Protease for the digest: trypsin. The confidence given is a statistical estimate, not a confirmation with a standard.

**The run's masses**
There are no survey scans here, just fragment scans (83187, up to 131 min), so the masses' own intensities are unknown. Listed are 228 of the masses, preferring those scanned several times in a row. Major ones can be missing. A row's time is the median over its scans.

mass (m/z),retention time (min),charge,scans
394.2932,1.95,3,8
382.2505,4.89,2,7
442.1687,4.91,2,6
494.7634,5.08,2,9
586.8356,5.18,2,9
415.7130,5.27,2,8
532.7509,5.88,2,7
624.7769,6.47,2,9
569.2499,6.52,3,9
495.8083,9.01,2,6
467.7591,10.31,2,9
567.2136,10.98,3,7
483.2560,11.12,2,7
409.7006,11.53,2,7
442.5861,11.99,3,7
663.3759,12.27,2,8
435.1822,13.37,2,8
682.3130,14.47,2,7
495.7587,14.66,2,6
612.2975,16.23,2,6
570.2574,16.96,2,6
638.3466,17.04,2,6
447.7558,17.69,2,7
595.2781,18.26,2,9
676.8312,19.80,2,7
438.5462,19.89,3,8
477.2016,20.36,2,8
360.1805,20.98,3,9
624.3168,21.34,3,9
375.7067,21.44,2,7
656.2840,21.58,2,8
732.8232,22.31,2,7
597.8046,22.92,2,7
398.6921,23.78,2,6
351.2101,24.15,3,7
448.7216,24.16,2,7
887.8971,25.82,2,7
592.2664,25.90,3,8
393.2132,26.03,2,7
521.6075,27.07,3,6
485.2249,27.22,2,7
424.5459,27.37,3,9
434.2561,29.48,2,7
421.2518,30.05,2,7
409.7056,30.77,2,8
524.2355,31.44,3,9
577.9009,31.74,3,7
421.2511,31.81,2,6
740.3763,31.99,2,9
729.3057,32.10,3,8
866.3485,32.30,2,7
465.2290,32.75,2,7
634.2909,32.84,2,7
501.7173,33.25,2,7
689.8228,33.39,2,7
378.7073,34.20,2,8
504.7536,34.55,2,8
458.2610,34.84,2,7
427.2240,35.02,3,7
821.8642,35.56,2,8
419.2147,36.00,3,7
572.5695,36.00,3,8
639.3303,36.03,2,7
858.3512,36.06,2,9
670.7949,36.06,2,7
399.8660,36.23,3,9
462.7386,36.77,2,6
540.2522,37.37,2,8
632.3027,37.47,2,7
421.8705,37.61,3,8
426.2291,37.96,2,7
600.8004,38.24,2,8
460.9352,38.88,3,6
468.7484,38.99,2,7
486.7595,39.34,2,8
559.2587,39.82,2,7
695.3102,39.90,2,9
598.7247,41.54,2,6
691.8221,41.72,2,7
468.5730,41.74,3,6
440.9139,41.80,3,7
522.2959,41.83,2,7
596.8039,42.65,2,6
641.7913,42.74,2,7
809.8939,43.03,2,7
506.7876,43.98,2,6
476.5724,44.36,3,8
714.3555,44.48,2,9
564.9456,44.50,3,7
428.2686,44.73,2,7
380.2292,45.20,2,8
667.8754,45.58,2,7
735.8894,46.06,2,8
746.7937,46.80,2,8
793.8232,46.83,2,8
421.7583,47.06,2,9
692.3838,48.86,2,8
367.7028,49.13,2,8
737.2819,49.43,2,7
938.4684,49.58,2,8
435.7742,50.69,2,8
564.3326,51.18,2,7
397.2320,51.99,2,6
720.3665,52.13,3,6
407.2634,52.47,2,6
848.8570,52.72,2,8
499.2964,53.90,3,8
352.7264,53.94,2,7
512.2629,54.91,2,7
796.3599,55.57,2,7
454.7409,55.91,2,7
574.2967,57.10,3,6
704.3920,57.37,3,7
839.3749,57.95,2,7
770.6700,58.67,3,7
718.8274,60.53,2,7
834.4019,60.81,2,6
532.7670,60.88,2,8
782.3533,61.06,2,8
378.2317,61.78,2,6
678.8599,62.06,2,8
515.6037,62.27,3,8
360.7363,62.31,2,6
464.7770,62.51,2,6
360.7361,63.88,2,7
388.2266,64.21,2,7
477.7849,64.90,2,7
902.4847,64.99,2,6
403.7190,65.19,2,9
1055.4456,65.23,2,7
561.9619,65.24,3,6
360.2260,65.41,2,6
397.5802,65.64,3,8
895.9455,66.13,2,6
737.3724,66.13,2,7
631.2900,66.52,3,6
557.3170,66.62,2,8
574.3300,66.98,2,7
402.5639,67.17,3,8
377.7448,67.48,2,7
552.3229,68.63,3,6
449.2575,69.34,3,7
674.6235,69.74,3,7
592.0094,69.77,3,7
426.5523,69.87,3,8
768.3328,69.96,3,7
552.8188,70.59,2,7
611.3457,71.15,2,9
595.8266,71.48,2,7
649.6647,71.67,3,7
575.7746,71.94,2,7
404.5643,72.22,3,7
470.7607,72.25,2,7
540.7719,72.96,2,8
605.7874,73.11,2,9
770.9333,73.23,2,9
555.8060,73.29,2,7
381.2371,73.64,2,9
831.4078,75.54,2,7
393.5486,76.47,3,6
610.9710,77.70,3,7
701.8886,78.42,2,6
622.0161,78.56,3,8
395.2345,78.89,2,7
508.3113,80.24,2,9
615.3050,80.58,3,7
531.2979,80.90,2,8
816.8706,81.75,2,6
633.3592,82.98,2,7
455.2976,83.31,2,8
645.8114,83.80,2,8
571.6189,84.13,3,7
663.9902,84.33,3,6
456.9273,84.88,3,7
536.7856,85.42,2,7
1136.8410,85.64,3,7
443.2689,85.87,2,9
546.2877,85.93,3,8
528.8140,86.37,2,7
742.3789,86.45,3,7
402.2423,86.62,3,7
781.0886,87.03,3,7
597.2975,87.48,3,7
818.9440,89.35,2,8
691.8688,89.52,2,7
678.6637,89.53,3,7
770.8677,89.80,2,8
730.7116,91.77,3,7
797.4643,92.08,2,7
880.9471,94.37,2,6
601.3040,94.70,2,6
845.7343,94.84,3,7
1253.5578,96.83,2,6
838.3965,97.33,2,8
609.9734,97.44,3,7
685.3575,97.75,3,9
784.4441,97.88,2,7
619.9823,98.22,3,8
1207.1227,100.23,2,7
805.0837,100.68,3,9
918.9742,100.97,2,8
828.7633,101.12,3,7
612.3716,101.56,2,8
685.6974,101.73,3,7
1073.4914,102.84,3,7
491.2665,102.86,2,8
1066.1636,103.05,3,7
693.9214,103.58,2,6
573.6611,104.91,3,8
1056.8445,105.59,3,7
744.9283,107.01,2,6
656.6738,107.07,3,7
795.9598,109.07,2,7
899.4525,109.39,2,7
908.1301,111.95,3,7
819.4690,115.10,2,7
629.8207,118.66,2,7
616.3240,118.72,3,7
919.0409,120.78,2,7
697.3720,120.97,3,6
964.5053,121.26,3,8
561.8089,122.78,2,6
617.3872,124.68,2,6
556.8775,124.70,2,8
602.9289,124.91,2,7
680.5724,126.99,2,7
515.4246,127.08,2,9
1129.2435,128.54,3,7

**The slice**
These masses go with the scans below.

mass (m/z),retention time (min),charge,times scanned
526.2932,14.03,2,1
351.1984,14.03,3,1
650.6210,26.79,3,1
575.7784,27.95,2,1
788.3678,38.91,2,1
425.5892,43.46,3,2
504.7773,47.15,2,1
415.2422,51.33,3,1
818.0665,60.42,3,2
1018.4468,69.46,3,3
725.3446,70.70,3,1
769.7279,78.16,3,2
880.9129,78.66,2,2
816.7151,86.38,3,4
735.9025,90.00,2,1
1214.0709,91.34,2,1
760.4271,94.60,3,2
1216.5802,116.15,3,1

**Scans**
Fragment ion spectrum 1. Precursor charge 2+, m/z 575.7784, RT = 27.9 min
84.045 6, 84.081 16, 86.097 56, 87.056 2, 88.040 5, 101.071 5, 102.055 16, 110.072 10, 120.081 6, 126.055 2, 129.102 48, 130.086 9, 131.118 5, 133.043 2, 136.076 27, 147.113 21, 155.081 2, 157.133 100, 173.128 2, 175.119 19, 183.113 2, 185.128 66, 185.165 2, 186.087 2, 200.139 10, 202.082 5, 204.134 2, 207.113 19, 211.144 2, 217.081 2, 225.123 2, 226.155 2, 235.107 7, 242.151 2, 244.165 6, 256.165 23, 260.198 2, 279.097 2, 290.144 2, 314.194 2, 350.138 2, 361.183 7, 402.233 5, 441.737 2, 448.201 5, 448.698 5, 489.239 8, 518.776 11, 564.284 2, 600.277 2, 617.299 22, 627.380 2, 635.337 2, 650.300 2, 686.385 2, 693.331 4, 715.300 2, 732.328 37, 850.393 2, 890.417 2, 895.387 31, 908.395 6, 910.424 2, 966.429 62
Identified fragments: 175.119: y1 +R; 290.144: y2 +D; 361.183: y3 +A; 489.239: y4 +Q; 617.299: y5 +Q; 732.328: y6 +D; 895.387: y7 +Y; 448.201: y7(2+); 966.429: y8 +A; 185.128: b2 +AI; 256.165: b3 +A; 600.277: y5-NH3; 715.300: y6-NH3; 157.133: a2; 207.113: internal AY-CO; 235.107: internal AY; 279.097: internal YD; 84.045: imm. Q-NH3; 86.097: imm. L/I; 88.040: imm. D; 101.071: imm. Q; 136.076: imm. Y
Best match: AIAYDQQADR
Assignment confidence: 99%

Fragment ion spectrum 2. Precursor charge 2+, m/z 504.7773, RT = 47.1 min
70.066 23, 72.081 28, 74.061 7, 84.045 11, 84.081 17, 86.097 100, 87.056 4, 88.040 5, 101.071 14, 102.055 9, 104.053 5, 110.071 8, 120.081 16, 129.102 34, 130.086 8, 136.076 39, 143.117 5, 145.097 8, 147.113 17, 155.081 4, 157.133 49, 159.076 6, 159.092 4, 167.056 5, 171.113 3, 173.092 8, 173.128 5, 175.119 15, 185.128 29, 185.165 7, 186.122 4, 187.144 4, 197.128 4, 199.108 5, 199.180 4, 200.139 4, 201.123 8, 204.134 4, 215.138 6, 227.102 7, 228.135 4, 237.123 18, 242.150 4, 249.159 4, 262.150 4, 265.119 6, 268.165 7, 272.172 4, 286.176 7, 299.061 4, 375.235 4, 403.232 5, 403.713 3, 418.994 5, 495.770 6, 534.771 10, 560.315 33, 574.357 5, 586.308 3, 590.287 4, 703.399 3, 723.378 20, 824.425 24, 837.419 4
Identified fragments: 175.119: y1 +R; 262.150: y2 +S; 375.235: y3 +L; 560.315: y5 +GQ; 723.378: y6 +Y; 824.425: y7 +T; 185.128: b2 +AL; 286.176: b3 +T; 403.713: y7-H2O(2+); 268.165: b3-H2O; 157.133: a2; 495.770: p-H2O(2+); 173.128: internal LS-CO; 187.144: internal LT-CO; 197.128: internal LT-H2O; 201.123: internal LS; 215.138: internal LT; 237.123: internal TY-CO; 242.150: internal QL; 265.119: internal TY; 74.061: imm. T; 84.045: imm. Q-NH3; 86.097: imm. L/I; 101.071: imm. Q; 136.076: imm. Y
Best match: ALTYGQLSR
Assignment confidence: 90%

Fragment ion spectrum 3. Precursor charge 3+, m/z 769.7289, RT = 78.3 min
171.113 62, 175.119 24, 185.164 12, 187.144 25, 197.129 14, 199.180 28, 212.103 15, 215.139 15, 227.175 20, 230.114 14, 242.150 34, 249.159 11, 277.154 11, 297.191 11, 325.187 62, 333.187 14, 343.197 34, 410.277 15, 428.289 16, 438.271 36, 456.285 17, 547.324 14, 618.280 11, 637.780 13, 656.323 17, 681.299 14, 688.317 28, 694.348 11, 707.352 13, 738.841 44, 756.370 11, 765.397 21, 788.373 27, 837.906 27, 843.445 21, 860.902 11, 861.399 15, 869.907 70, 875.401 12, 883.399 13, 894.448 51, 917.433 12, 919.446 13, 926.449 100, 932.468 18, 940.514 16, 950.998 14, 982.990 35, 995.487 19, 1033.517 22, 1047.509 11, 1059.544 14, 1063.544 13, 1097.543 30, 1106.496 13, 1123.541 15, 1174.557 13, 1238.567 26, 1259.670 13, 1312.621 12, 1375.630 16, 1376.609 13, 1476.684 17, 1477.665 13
Identified fragments: 175.119: y1 +R; 333.187: y3 +GT; 547.324: y5 +TL; 694.348: y6 +M(+15.99); 765.397: y7 +A; 995.487: y9 +TE; 1123.541: y10 +Q; 1238.567: y11 +D; 1375.630: y12 +H; 688.317: y12(2+); 1476.684: y13 +T; 738.841: y13(2+); 788.373: y14(2+) +V; 869.907: y15(2+) +Y; 926.449: y16(2+) +I; 982.990: y17(2+) +I; 1033.517: y18(2+) +T; 1097.543: y20(2+) +GA; 171.113: b2 +LG; 242.150: b3 +A; 343.197: b4 +T; 456.285: b5 +I; 1059.544: y10-CH4SO; 837.906: y15-CH4SO(2+); 860.902: y15-H2O(2+); 861.399: y15-NH3(2+); 894.448: y16-CH4SO(2+); 917.433: y16-H2O(2+); 950.998: y17-CH4SO(2+); 325.187: b4-H2O; 438.271: b5-H2O; 428.289: a5; 187.144: internal TI-CO; 197.129: internal TI-H2O; 199.180: internal II-CO; 212.103: internal QT-H2O; 215.139: internal TI; 227.175: internal II; 230.114: internal QT; 249.159: internal IY-CO; 277.154: internal IY
Best match: LGATIIYVTHDQTEAM(+15.99)TLGTR
Assignment confidence: 99%

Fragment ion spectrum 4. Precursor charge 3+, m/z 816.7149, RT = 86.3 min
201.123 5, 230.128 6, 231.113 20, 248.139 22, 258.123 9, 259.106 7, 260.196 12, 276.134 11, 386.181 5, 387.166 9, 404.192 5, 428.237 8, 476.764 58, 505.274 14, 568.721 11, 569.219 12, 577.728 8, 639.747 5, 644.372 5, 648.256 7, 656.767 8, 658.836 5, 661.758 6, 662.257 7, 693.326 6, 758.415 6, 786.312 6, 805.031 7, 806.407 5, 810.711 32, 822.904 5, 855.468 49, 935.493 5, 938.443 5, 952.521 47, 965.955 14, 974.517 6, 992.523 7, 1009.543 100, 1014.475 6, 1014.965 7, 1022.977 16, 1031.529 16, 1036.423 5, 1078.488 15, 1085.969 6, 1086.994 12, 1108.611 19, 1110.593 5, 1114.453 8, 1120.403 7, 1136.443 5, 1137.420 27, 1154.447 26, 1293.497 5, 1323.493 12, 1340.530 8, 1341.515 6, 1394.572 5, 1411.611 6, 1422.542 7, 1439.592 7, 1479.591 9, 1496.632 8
Identified fragments: 260.196: y2 +IK; 644.372: y6; 758.415: y7 +N; 855.468: y8 +P; 428.237: y8(2+); 952.521: y9 +P; 476.764: y9(2+); 1009.543: y10 +G; 505.274: y10(2+); 1108.611: y11 +V; 822.904: y15(2+); 965.955: y18(2+) +GND; 1022.977: y19(2+) +N; 276.134: b2 +QF; 404.192: b3 +Q; 1154.447: b10; 1340.530: b11 +W; 1439.592: b12 +V; 935.493: y9-NH3; 992.523: y10-NH3; 1078.488: y20-NH3(2+); 258.123: b2-H2O; 259.106: b2-NH3; 386.181: b3-H2O; 387.166: b3-NH3; 786.312: b7-H2O; 1136.443: b10-H2O; 1137.420: b10-NH3; 1323.493: b11-NH3; 1479.591: b13-NH3; 248.139: a2; 810.711: p-H2O(3+)
Best match: QFQNGNDVNDWVGPPNNNGVIK and a sodium ion in place of a proton (+21.982 Da), position not fixed by the fragments
Assignment confidence: 90%

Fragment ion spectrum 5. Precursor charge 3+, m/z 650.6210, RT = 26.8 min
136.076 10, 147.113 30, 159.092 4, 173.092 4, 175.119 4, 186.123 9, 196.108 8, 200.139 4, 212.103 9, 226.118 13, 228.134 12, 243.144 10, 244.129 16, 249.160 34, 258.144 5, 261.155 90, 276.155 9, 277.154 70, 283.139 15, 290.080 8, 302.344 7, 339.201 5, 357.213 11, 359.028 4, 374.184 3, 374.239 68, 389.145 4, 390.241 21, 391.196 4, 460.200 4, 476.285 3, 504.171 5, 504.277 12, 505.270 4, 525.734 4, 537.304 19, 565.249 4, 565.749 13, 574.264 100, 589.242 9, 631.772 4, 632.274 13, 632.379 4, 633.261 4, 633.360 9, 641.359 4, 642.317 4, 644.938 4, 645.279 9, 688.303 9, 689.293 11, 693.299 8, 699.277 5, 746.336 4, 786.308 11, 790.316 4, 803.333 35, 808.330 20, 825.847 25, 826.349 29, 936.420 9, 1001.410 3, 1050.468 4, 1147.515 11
Identified fragments: 147.113: y1 +K; 276.155: y2 +E; 693.299: y5 +C(+57.02)AW; 808.330: y6 +D; 936.420: y7 +K; 1050.468: y8 +N; 525.734: y8(2+); 1147.515: y9 +P; 574.264: y9(2+); 631.772: y10(2+) +D; 825.847: y13(2+) +C(+57.02)EV; 460.200: b4; 589.242: b5 +E; 688.303: b6 +V; 803.333: b7 +D; 258.144: y2-H2O; 790.316: y6-H2O; 565.249: y9-H2O(2+); 565.749: y9-NH3(2+); 283.139: b3-NH3; 786.308: b7-NH3; 644.938: p-NH3(3+); 389.145: internal C(+57.02)EV; 504.171: internal C(+57.02)EVD; 159.092: imm. W; 826.349: y13(2+) isotope
Best match: NGKC(+57.02)EVDPNKDC(+57.02)AWEK
Assignment confidence: 98%

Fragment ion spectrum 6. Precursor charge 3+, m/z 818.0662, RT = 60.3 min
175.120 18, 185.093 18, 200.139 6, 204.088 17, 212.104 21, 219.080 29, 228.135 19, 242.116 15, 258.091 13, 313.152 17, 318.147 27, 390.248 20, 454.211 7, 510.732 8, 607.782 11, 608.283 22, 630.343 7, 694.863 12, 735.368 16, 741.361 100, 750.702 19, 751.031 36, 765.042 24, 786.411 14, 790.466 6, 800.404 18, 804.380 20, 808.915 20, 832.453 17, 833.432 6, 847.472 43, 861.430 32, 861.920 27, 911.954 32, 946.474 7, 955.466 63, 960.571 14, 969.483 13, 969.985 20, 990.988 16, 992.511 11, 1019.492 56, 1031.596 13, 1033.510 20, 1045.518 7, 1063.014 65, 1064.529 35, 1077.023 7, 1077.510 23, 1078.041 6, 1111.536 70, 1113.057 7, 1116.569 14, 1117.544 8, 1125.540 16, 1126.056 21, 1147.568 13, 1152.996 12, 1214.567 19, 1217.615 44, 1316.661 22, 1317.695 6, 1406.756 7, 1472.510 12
Identified fragments: 175.120: y1 +R; 390.248: y3 +KS; 833.432: y7; 630.343: y11(2+); 694.863: y12(2+) +E; 861.430: y15(2+) +GEF; 911.954: y16(2+) +T; 955.466: y17(2+) +S; 990.988: y18(2+) +A; 1019.492: y19(2+) +G; 1063.014: y20(2+) +S; 1111.536: y21(2+) +P; 741.361: y21(3+); 765.042: y22(3+) +A; 212.104: b3-H2O; 242.116: internal PSG; 313.152: internal APSG
Best match: GTAPSGASTGEFEALELRDGDKSR with an M+1 precursor
Assignment confidence: 99%

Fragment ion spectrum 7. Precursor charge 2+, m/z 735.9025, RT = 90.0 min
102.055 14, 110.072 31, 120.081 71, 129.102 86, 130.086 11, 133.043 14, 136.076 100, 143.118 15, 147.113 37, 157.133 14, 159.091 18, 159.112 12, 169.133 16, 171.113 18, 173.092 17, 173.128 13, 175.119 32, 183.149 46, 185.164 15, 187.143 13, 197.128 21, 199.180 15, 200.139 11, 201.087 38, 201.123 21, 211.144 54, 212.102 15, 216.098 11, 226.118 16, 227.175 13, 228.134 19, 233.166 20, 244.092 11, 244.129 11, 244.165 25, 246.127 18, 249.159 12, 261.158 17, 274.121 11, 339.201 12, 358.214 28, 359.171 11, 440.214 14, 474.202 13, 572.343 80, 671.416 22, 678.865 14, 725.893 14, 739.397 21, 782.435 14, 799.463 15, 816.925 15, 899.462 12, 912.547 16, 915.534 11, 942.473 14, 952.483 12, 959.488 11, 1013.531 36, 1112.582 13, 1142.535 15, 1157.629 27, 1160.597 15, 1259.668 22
Identified fragments: 147.113: y1 +K; 572.343: y5; 671.416: y6 +V; 799.463: y7 +Q; 912.547: y8 +I; 1157.629: y11 +GGM; 201.087: b2 +AE; 899.462: b9; 129.102: y1-H2O; 130.086: y1-NH3; 782.435: y7-NH3; 173.092: a2; 228.134: internal IGG; 339.201: internal PIQ; 359.171: internal IGGM; 102.055: imm. E
Best match: AEIGGMIQVPIQSK
Assignment confidence: 99%

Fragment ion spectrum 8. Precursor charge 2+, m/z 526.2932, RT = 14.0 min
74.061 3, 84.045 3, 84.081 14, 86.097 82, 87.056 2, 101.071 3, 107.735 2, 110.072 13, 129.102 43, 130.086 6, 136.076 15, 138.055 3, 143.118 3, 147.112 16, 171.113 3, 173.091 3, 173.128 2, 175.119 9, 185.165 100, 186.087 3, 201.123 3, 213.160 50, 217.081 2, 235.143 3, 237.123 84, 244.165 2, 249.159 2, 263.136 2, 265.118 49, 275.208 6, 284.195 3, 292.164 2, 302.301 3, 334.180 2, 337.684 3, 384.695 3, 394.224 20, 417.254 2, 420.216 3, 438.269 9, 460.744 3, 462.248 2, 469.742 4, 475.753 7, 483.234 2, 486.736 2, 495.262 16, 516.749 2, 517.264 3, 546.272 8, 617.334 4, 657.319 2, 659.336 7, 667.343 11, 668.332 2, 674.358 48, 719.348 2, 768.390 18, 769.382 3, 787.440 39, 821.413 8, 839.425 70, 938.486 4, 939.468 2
Identified fragments: 147.112: y1 +K; 275.208: y2 +K; 438.269: y3 +Y; 667.343: y6 +GGD; 334.180: y6(2+); 768.390: y7 +T; 384.695: y7(2+); 839.425: y8 +A; 420.216: y8(2+); 938.486: y9 +V; 469.742: y9(2+); 213.160: b2 +IV; 284.195: b3 +A; 129.102: y1-H2O; 130.086: y1-NH3; 821.413: y8-H2O; 460.744: y9-H2O(2+); 185.165: a2; 143.118: internal VA-CO; 171.113: internal VA; 173.091: internal AT; 292.164: internal YK; 74.061: imm. T; 84.081: imm. K-NH3; 86.097: imm. L/I; 136.076: imm. Y
Best match: IVATGGDYKK
Assignment confidence: 99%

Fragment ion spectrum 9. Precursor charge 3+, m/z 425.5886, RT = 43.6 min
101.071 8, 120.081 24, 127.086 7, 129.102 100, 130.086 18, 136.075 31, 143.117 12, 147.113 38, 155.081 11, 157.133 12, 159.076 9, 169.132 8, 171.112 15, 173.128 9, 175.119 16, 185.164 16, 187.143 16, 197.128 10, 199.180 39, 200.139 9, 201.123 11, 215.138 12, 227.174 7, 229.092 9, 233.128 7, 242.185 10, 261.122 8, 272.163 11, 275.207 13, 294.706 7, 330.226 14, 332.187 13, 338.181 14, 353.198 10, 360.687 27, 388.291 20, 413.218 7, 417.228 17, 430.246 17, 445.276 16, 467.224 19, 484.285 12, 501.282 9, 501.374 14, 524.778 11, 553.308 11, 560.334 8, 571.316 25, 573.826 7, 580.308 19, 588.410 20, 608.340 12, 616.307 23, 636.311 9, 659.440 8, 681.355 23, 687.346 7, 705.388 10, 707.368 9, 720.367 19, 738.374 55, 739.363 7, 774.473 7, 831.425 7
Identified fragments: 147.113: y1 +K; 275.207: y2 +K; 388.291: y3 +L; 501.374: y4 +L; 588.410: y5 +S; 294.706: y5(2+); 659.440: y6 +A; 330.226: y6(2+); 774.473: y7 +D; 573.826: y11(2+); 430.246: b4; 501.282: b5 +A; 616.307: b6 +D; 687.346: b7 +A; 129.102: y1-H2O; 130.086: y1-NH3; 413.218: b4-NH3; 120.081: imm. F
Best match: KGPFADASLLKK
Assignment confidence: 99%
Probable co-eluting peptide: VRDLSPYIGQK (3+), giving 445.276: y4; 484.285: b4; 571.316: b5; 608.340: y5; 705.388: y6

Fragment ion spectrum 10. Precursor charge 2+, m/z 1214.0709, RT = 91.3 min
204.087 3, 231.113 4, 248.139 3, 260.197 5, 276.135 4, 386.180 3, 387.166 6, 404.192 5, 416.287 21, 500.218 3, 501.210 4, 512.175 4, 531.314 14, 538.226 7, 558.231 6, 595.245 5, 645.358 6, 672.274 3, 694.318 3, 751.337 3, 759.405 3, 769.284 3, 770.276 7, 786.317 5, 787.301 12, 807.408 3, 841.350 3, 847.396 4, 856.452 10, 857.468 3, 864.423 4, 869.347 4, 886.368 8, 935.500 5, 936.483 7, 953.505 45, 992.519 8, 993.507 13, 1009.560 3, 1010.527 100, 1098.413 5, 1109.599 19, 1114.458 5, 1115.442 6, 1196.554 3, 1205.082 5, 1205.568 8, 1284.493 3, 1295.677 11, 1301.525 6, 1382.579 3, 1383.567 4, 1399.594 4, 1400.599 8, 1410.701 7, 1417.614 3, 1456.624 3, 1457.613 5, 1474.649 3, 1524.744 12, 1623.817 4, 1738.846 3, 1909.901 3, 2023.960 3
Relative to scan 4, the neutral mass is about 21.00 Da lighter. Shared peaks include that scan's b2, b3 and y2.
Identified fragments: 260.197: y2 +IK; 416.287: y4 +GV; 531.314: y5 +N(+0.98); 645.358: y6 +N; 759.405: y7 +N; 856.452: y8 +P; 953.505: y9 +P; 1010.527: y10 +G; 1109.599: y11 +V; 1295.677: y12 +W; 1410.701: y13 +D; 1524.744: y14 +N; 1623.817: y15 +V; 1738.846: y16 +D; 1909.901: y18 +GN; 2023.960: y19 +N; 276.135: b2 +QF; 404.192: b3 +Q; 1417.614: b12; 1474.649: b13 +G; 936.483: y9-NH3; 993.507: y10-NH3; 386.180: b3-H2O; 387.166: b3-NH3; 501.210: b4-NH3; 558.231: b5-NH3; 672.274: b6-NH3; 786.317: b7-H2O; 787.301: b7-NH3; 886.368: b8-NH3; 1114.458: b10-H2O; 1115.442: b10-NH3; 1301.525: b11-NH3; 1399.594: b12-H2O; 1400.599: b12-NH3; 1456.624: b13-H2O; 1457.613: b13-NH3; 248.139: a2; 1205.568: p-NH3(2+); 538.226: internal PPNNN(+0.98); 595.245: internal PPNNN(+0.98)G
Best match: QFQNGNDVNDWVGPPNNN(+0.98)GVIK
Assignment confidence: 99%

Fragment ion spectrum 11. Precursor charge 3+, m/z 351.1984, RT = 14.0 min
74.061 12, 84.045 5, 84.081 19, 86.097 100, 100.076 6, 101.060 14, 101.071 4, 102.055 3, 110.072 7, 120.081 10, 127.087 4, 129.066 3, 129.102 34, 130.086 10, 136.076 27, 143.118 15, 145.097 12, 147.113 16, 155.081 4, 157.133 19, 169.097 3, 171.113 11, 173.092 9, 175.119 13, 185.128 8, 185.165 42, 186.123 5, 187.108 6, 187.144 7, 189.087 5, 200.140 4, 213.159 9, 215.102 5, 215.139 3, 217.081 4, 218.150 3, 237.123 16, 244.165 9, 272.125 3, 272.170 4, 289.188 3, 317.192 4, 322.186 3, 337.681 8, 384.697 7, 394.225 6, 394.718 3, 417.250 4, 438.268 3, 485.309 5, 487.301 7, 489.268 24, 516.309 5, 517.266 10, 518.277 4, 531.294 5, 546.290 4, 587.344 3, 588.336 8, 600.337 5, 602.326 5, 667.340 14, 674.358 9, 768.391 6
The same neutral mass as scan 8, at another charge and at about the same time. Shared peaks include that scan's b2, y1, y3, y6, y7 and y7(2+).
Identified fragments: 147.113: y1 +K; 74.061: y1(2+); 438.268: y3 +YK; 667.340: y6 +GGD; 768.391: y7 +T; 384.697: y7(2+); 213.159: b2 +IV; 129.102: y1-H2O; 130.086: y1-NH3; 185.165: a2; 84.081: imm. K-NH3; 86.097: imm. L/I; 136.076: imm. Y
Best match: IVATGGDYKK
Assignment confidence: 98%

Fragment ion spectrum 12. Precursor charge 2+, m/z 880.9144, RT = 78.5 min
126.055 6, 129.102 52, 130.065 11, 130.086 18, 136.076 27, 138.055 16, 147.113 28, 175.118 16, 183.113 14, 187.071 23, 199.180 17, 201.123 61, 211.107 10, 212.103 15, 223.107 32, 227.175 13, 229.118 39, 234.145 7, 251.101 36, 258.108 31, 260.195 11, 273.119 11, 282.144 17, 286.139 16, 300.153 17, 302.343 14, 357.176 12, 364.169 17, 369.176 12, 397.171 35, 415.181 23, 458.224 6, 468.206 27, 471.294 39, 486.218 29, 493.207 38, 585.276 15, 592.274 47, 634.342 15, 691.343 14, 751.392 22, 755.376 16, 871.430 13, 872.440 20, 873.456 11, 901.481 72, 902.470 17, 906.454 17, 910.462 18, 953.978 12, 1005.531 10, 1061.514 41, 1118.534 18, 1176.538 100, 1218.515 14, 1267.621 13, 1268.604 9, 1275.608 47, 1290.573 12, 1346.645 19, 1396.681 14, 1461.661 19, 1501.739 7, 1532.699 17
Identified fragments: 147.113: y1 +K; 364.169: y3 +GC(+57.02); 493.207: y4 +E; 592.274: y5 +V; 691.343: y6 +V; 901.481: y8 +PL; 1061.514: y9 +C(+57.02); 1176.538: y10 +D; 1275.608: y11 +V; 1346.645: y12 +A; 1461.661: y13 +D; 1532.699: y14 +A; 229.118: b2 +EV; 300.153: b3 +A; 415.181: b4 +D; 486.218: b5 +A; 1268.604: b12; 129.102: y1-H2O; 130.086: y1-NH3; 211.107: b2-H2O; 282.144: b3-H2O; 397.171: b4-H2O; 468.206: b5-H2O; 201.123: a2; 458.224: a5; 187.071: internal AD; 258.108: internal ADA; 286.139: internal VAD; 357.176: internal VADA
Best match: EVADAVDC(+57.02)PLVVEGC(+57.02)K
Assignment confidence: 99%

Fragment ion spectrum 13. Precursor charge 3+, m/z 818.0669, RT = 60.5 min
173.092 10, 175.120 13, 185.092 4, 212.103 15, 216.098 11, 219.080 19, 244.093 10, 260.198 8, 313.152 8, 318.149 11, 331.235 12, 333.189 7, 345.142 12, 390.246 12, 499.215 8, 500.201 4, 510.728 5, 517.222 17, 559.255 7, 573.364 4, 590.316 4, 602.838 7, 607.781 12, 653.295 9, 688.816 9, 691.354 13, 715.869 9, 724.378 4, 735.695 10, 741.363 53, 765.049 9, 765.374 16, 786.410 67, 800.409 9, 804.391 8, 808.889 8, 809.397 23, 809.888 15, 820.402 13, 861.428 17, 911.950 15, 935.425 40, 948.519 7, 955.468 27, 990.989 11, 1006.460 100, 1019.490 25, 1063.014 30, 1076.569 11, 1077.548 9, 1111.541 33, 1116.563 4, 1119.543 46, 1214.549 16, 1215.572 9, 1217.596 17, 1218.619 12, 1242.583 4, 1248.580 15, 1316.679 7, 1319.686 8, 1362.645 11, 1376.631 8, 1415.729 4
Identified fragments: 175.120: y1 +R; 390.246: y3 +KS; 861.428: y15(2+); 911.950: y16(2+) +T; 955.468: y17(2+) +S; 990.989: y18(2+) +A; 1019.490: y19(2+) +G; 1063.014: y20(2+) +S; 1111.541: y21(2+) +P; 741.363: y21(3+); 1376.631: b15; 212.103: b3-H2O; 216.098: internal SGA; 313.152: internal APSG
Best match: GTAPSGASTGEFEALELRDGDKSR with an M+1 precursor
Assignment confidence: 90%

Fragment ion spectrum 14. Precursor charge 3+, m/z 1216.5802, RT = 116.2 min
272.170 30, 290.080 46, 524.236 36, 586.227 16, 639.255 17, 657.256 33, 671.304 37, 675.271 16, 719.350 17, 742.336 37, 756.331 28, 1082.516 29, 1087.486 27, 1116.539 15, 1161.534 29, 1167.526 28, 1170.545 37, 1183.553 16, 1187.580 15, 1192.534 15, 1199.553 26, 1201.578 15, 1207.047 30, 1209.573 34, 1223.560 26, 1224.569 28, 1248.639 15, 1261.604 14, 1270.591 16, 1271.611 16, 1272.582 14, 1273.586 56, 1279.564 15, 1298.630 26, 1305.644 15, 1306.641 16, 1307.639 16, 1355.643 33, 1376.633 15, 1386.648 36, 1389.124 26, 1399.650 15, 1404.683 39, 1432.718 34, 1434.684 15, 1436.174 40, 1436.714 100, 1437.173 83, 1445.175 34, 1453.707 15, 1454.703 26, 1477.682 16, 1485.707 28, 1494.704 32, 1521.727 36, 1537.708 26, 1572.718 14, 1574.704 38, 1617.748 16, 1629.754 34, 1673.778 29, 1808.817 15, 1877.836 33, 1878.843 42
Identified fragments: 524.236: y4; 671.304: y5 +F; 742.336: y6 +A; 1199.553: y10; 1270.591: y11 +A; 1399.650: y12 +E; 1207.047: y22(2+); 1477.682: b14; 1453.707: b27(2+); 1574.704: b15-H2O; 1116.539: b21-NH3(2+); 1445.175: b27-NH3(2+); 1617.748: b30-H2O(2+)
Best match: EC(+57.02)INTAVVNIVNGADKESALQEAQDTLAFKM(+15.99)TE, carrying a sodium ion in place of a proton (+21.982 Da) at an undetermined site
Assignment confidence: 40%

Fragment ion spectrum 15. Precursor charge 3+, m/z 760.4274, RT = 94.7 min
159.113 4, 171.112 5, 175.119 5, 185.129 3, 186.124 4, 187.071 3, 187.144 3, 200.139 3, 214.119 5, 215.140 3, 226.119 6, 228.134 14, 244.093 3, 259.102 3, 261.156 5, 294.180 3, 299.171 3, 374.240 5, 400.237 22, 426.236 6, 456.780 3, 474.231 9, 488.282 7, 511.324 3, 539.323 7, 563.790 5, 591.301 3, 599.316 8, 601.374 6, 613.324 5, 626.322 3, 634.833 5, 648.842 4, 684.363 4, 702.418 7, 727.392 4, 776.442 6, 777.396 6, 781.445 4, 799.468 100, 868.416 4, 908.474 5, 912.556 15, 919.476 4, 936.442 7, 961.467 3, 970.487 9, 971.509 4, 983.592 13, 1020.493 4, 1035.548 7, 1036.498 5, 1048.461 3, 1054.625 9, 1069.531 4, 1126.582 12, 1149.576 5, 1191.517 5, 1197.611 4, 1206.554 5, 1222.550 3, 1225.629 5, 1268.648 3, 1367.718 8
Identified fragments: 261.156: y3 +GGK; 374.240: y4 +I; 488.282: y5 +N; 601.374: y6 +I; 702.418: y7 +T; 799.468: y8 +P; 400.237: y8(2+); 912.556: y9 +L; 456.780: y9(2+); 983.592: y10 +A; 1054.625: y11 +A; 727.392: b7; 970.487: b9 +EN; 1126.582: b11 +VG; 563.790: b11(2+); 1225.629: b12 +V; 613.324: b12(2+); 648.842: b13(2+) +A; 1367.718: b14 +A; 684.363: b14(2+); 186.124: y2-H2O; 171.112: internal LG; 185.129: internal AL; 187.071: internal GE; 187.144: internal TI-CO; 200.139: internal IN-CO; 214.119: internal NV; 215.140: internal TI; 228.134: internal IN; 244.093: internal EN; 299.171: internal GVAA; 426.236: internal PTIN; 539.323: internal PTINI
Best match: VKEALGEENVGVAALPTINIGGK
Assignment confidence: 99%

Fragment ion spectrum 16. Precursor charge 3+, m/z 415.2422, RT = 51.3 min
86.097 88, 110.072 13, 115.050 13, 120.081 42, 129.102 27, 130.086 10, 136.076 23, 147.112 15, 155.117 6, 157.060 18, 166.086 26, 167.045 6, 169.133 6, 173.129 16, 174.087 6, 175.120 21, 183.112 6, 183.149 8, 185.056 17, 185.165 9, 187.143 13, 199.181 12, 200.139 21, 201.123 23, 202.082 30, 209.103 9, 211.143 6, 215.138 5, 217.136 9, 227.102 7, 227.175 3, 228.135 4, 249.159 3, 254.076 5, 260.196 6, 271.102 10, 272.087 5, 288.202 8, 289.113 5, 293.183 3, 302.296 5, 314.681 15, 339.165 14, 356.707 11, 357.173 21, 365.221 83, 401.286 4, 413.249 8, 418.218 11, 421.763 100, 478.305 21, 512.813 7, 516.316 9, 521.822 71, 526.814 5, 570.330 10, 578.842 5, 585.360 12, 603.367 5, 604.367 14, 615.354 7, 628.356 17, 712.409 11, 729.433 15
Identified fragments: 175.120: y1 +R; 729.433: y6; 365.221: y6(2+); 421.763: y7(2+) +L; 478.305: y8(2+) +I; 521.822: y9(2+) +S; 578.842: y10(2+) +N; 202.082: b2 +SN; 289.113: b3 +S; 615.354: y5-NH3; 712.409: y6-NH3; 356.707: y6-NH3(2+); 413.249: y7-NH3(2+); 512.813: y9-H2O(2+); 570.330: y10-NH3(2+); 185.056: b2-NH3; 271.102: b3-H2O; 272.087: b3-NH3; 174.087: a2; 173.129: internal SI-CO; 183.112: internal SI-H2O; 183.149: internal LP-CO; 187.143: internal IT-CO; 199.181: internal IL-CO; 201.123: internal SI; 211.143: internal LP; 215.138: internal IT; 227.175: internal IL; 86.097: imm. L/I
Best match: SNSILPSITRR
Assignment confidence: 99%

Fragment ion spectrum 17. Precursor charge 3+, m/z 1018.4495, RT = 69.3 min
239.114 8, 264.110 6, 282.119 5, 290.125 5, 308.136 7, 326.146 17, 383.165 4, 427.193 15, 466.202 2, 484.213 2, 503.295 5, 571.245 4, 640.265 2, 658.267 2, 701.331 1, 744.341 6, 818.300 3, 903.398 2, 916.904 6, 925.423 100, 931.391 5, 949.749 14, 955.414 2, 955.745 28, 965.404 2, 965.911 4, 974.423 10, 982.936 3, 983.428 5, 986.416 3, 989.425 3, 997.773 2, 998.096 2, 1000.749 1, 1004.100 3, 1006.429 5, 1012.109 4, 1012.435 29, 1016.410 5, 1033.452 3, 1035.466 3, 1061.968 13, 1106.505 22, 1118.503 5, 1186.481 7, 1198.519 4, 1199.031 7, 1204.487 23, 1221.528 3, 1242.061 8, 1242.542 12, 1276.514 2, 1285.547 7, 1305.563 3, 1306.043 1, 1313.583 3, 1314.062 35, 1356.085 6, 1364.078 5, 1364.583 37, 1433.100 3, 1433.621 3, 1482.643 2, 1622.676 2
Identified fragments: 503.295: y5; 1035.466: y9; 1106.505: y10 +A; 1221.528: y11 +D; 1482.643: y13 +NF; 925.423: y16(2+) +PNR; 982.936: y17(2+) +D; 1033.452: y18(2+) +T; 1061.968: y19(2+) +G; 1118.503: y20(2+) +I; 1198.519: y21(2+) +C(+57.02); 1242.061: y22(2+) +S; 1285.547: y23(2+) +S; 1314.062: y24(2+) +G; 1364.583: y25(2+) +T; 1433.100: y26(2+) +H; 955.745: y26(3+); 989.425: y27(3+) +T; 326.146: b3 +STH; 427.193: b4 +T; 484.213: b5 +G; 571.245: b6 +S; 658.267: b7 +S; 818.300: b8 +C(+57.02); 931.391: b9 +I; 466.202: b9(2+); 1204.487: b12 +GTD; 916.904: b17(2+); 974.423: b18(2+) +D; 1305.563: y24-NH3(2+); 1356.085: y25-NH3(2+); 308.136: b3-H2O; 640.265: b7-H2O; 1186.481: b12-H2O; 965.404: b18-H2O(2+); 965.911: b18-NH3(2+); 903.398: a9; 1012.435: p-H2O(3+); 239.114: internal TH; 383.165: internal HTGS; 744.341: internal PNRNFD; 1199.031: y21(2+) isotope
Best match: STHTGSSC(+57.02)IGTDPNRNFDAGWC(+57.02)EIGASR
Assignment confidence: 99%

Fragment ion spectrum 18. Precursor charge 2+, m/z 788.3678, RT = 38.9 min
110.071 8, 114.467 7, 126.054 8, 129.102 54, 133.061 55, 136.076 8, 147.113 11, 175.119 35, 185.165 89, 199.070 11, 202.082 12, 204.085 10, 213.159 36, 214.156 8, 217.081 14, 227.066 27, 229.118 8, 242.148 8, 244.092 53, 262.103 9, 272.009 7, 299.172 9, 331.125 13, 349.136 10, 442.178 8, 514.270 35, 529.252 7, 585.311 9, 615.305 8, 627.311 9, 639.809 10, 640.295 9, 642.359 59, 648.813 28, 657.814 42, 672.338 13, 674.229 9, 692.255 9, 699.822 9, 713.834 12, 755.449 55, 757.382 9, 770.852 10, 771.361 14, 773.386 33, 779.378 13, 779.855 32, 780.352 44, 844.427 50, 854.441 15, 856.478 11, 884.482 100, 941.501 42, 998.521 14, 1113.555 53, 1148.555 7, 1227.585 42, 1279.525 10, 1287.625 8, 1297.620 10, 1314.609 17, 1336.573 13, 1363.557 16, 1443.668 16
Identified fragments: 133.061: y1 +N; 262.103: y2 +E; 349.136: y3 +S; 692.255: y7; 1363.557: y13; 213.159: b2 +IV; 642.359: b6; 755.449: b7 +L; 884.482: b8 +E; 941.501: b9 +G; 998.521: b10 +G; 1113.555: b11 +D; 1227.585: b12 +N; 1314.609: b13 +S; 657.814: b13(2+); 1443.668: b14 +E; 244.092: y2-H2O; 331.125: y3-H2O; 674.229: y7-H2O; 1297.620: b13-NH3; 648.813: b13-H2O(2+); 713.834: b14-NH3(2+); 185.165: a2; 779.855: p-NH3(2+); 199.070: internal SE-H2O; 202.082: internal NS; 217.081: internal SE; 229.118: internal DL; 780.352: p-NH3(2+) isotope
Best match: IVSRADLEGGDNSEN
Assignment confidence: 99%

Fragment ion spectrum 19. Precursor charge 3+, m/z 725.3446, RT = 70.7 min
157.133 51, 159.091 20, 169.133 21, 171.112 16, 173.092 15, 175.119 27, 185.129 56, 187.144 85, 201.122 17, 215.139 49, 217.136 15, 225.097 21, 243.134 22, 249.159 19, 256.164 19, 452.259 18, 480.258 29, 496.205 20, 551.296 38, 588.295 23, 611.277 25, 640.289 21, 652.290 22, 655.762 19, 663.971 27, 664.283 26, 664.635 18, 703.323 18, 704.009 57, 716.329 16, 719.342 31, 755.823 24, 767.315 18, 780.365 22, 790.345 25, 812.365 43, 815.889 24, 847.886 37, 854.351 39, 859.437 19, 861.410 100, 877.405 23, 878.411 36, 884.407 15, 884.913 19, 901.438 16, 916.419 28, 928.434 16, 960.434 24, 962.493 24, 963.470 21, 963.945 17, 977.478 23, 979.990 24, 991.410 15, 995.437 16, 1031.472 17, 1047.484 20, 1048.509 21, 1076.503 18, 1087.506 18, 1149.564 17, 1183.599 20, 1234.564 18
Identified fragments: 175.119: y1 +R; 652.290: y5; 767.315: y6 +D; 854.351: y7 +S; 991.410: y8 +H; 496.205: y8(2+); 655.762: y11(2+) +FGD; 755.823: y13(2+) +SI; 812.365: y14(2+) +L; 847.886: y15(2+) +A; 916.419: y16(2+) +H; 640.289: y17(3+) +S; 995.437: y18(2+) +A; 663.971: y18(3+); 185.129: b2 +AL; 256.164: b3 +A; 480.258: b5 +SH; 551.296: b6 +A; 1183.599: b12; 884.913: b17(2+); 588.295: y5-CH4SO; 703.323: y6-CH4SO; 790.345: y7-CH4SO; 780.365: y14-CH4SO(2+); 815.889: y15-CH4SO(2+); 157.133: a2; 452.259: a5; 704.009: p-CH4SO(3+); 719.342: p-H2O(3+); 1087.506: p(2+)
Best match: ALASHALSIFGDHSDVM(+15.99)AC(+57.02)R
Assignment confidence: 99%

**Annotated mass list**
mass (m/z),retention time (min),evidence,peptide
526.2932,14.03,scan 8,IVATGGDYKK
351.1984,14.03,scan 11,IVATGGDYKK
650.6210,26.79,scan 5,NGKC(+57.02)EVDPNKDC(+57.02)AWEK
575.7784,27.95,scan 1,AIAYDQQADR
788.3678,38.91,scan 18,IVSRADLEGGDNSEN
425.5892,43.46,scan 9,KGPFADASLLKK
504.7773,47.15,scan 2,ALTYGQLSR
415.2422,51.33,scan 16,SNSILPSITRR
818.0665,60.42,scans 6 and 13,GTAPSGASTGEFEALELRDGDKSR with an M+1 precursor
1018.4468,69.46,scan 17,STHTGSSC(+57.02)IGTDPNRNFDAGWC(+57.02)EIGASR
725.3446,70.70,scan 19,ALASHALSIFGDHSDVM(+15.99)AC(+57.02)R
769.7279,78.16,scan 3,LGATIIYVTHDQTEAM(+15.99)TLGTR
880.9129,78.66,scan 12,EVADAVDC(+57.02)PLVVEGC(+57.02)K
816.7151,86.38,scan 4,QFQNGNDVNDWVGPPNNNGVIK with a sodium ion in place of a proton (+21.982 Da) (unlocalised)
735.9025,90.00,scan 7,AEIGGMIQVPIQSK
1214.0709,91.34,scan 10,QFQNGNDVNDWVGPPNNN(+0.98)GVIK
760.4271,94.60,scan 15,VKEALGEENVGVAALPTINIGGK
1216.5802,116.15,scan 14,"EC(+57.02)INTAVVNIVNGADKESALQEAQDTLAFKM(+15.99)TE plus a sodium ion in place of a proton (+21.982 Da), site not determined (only a guess)"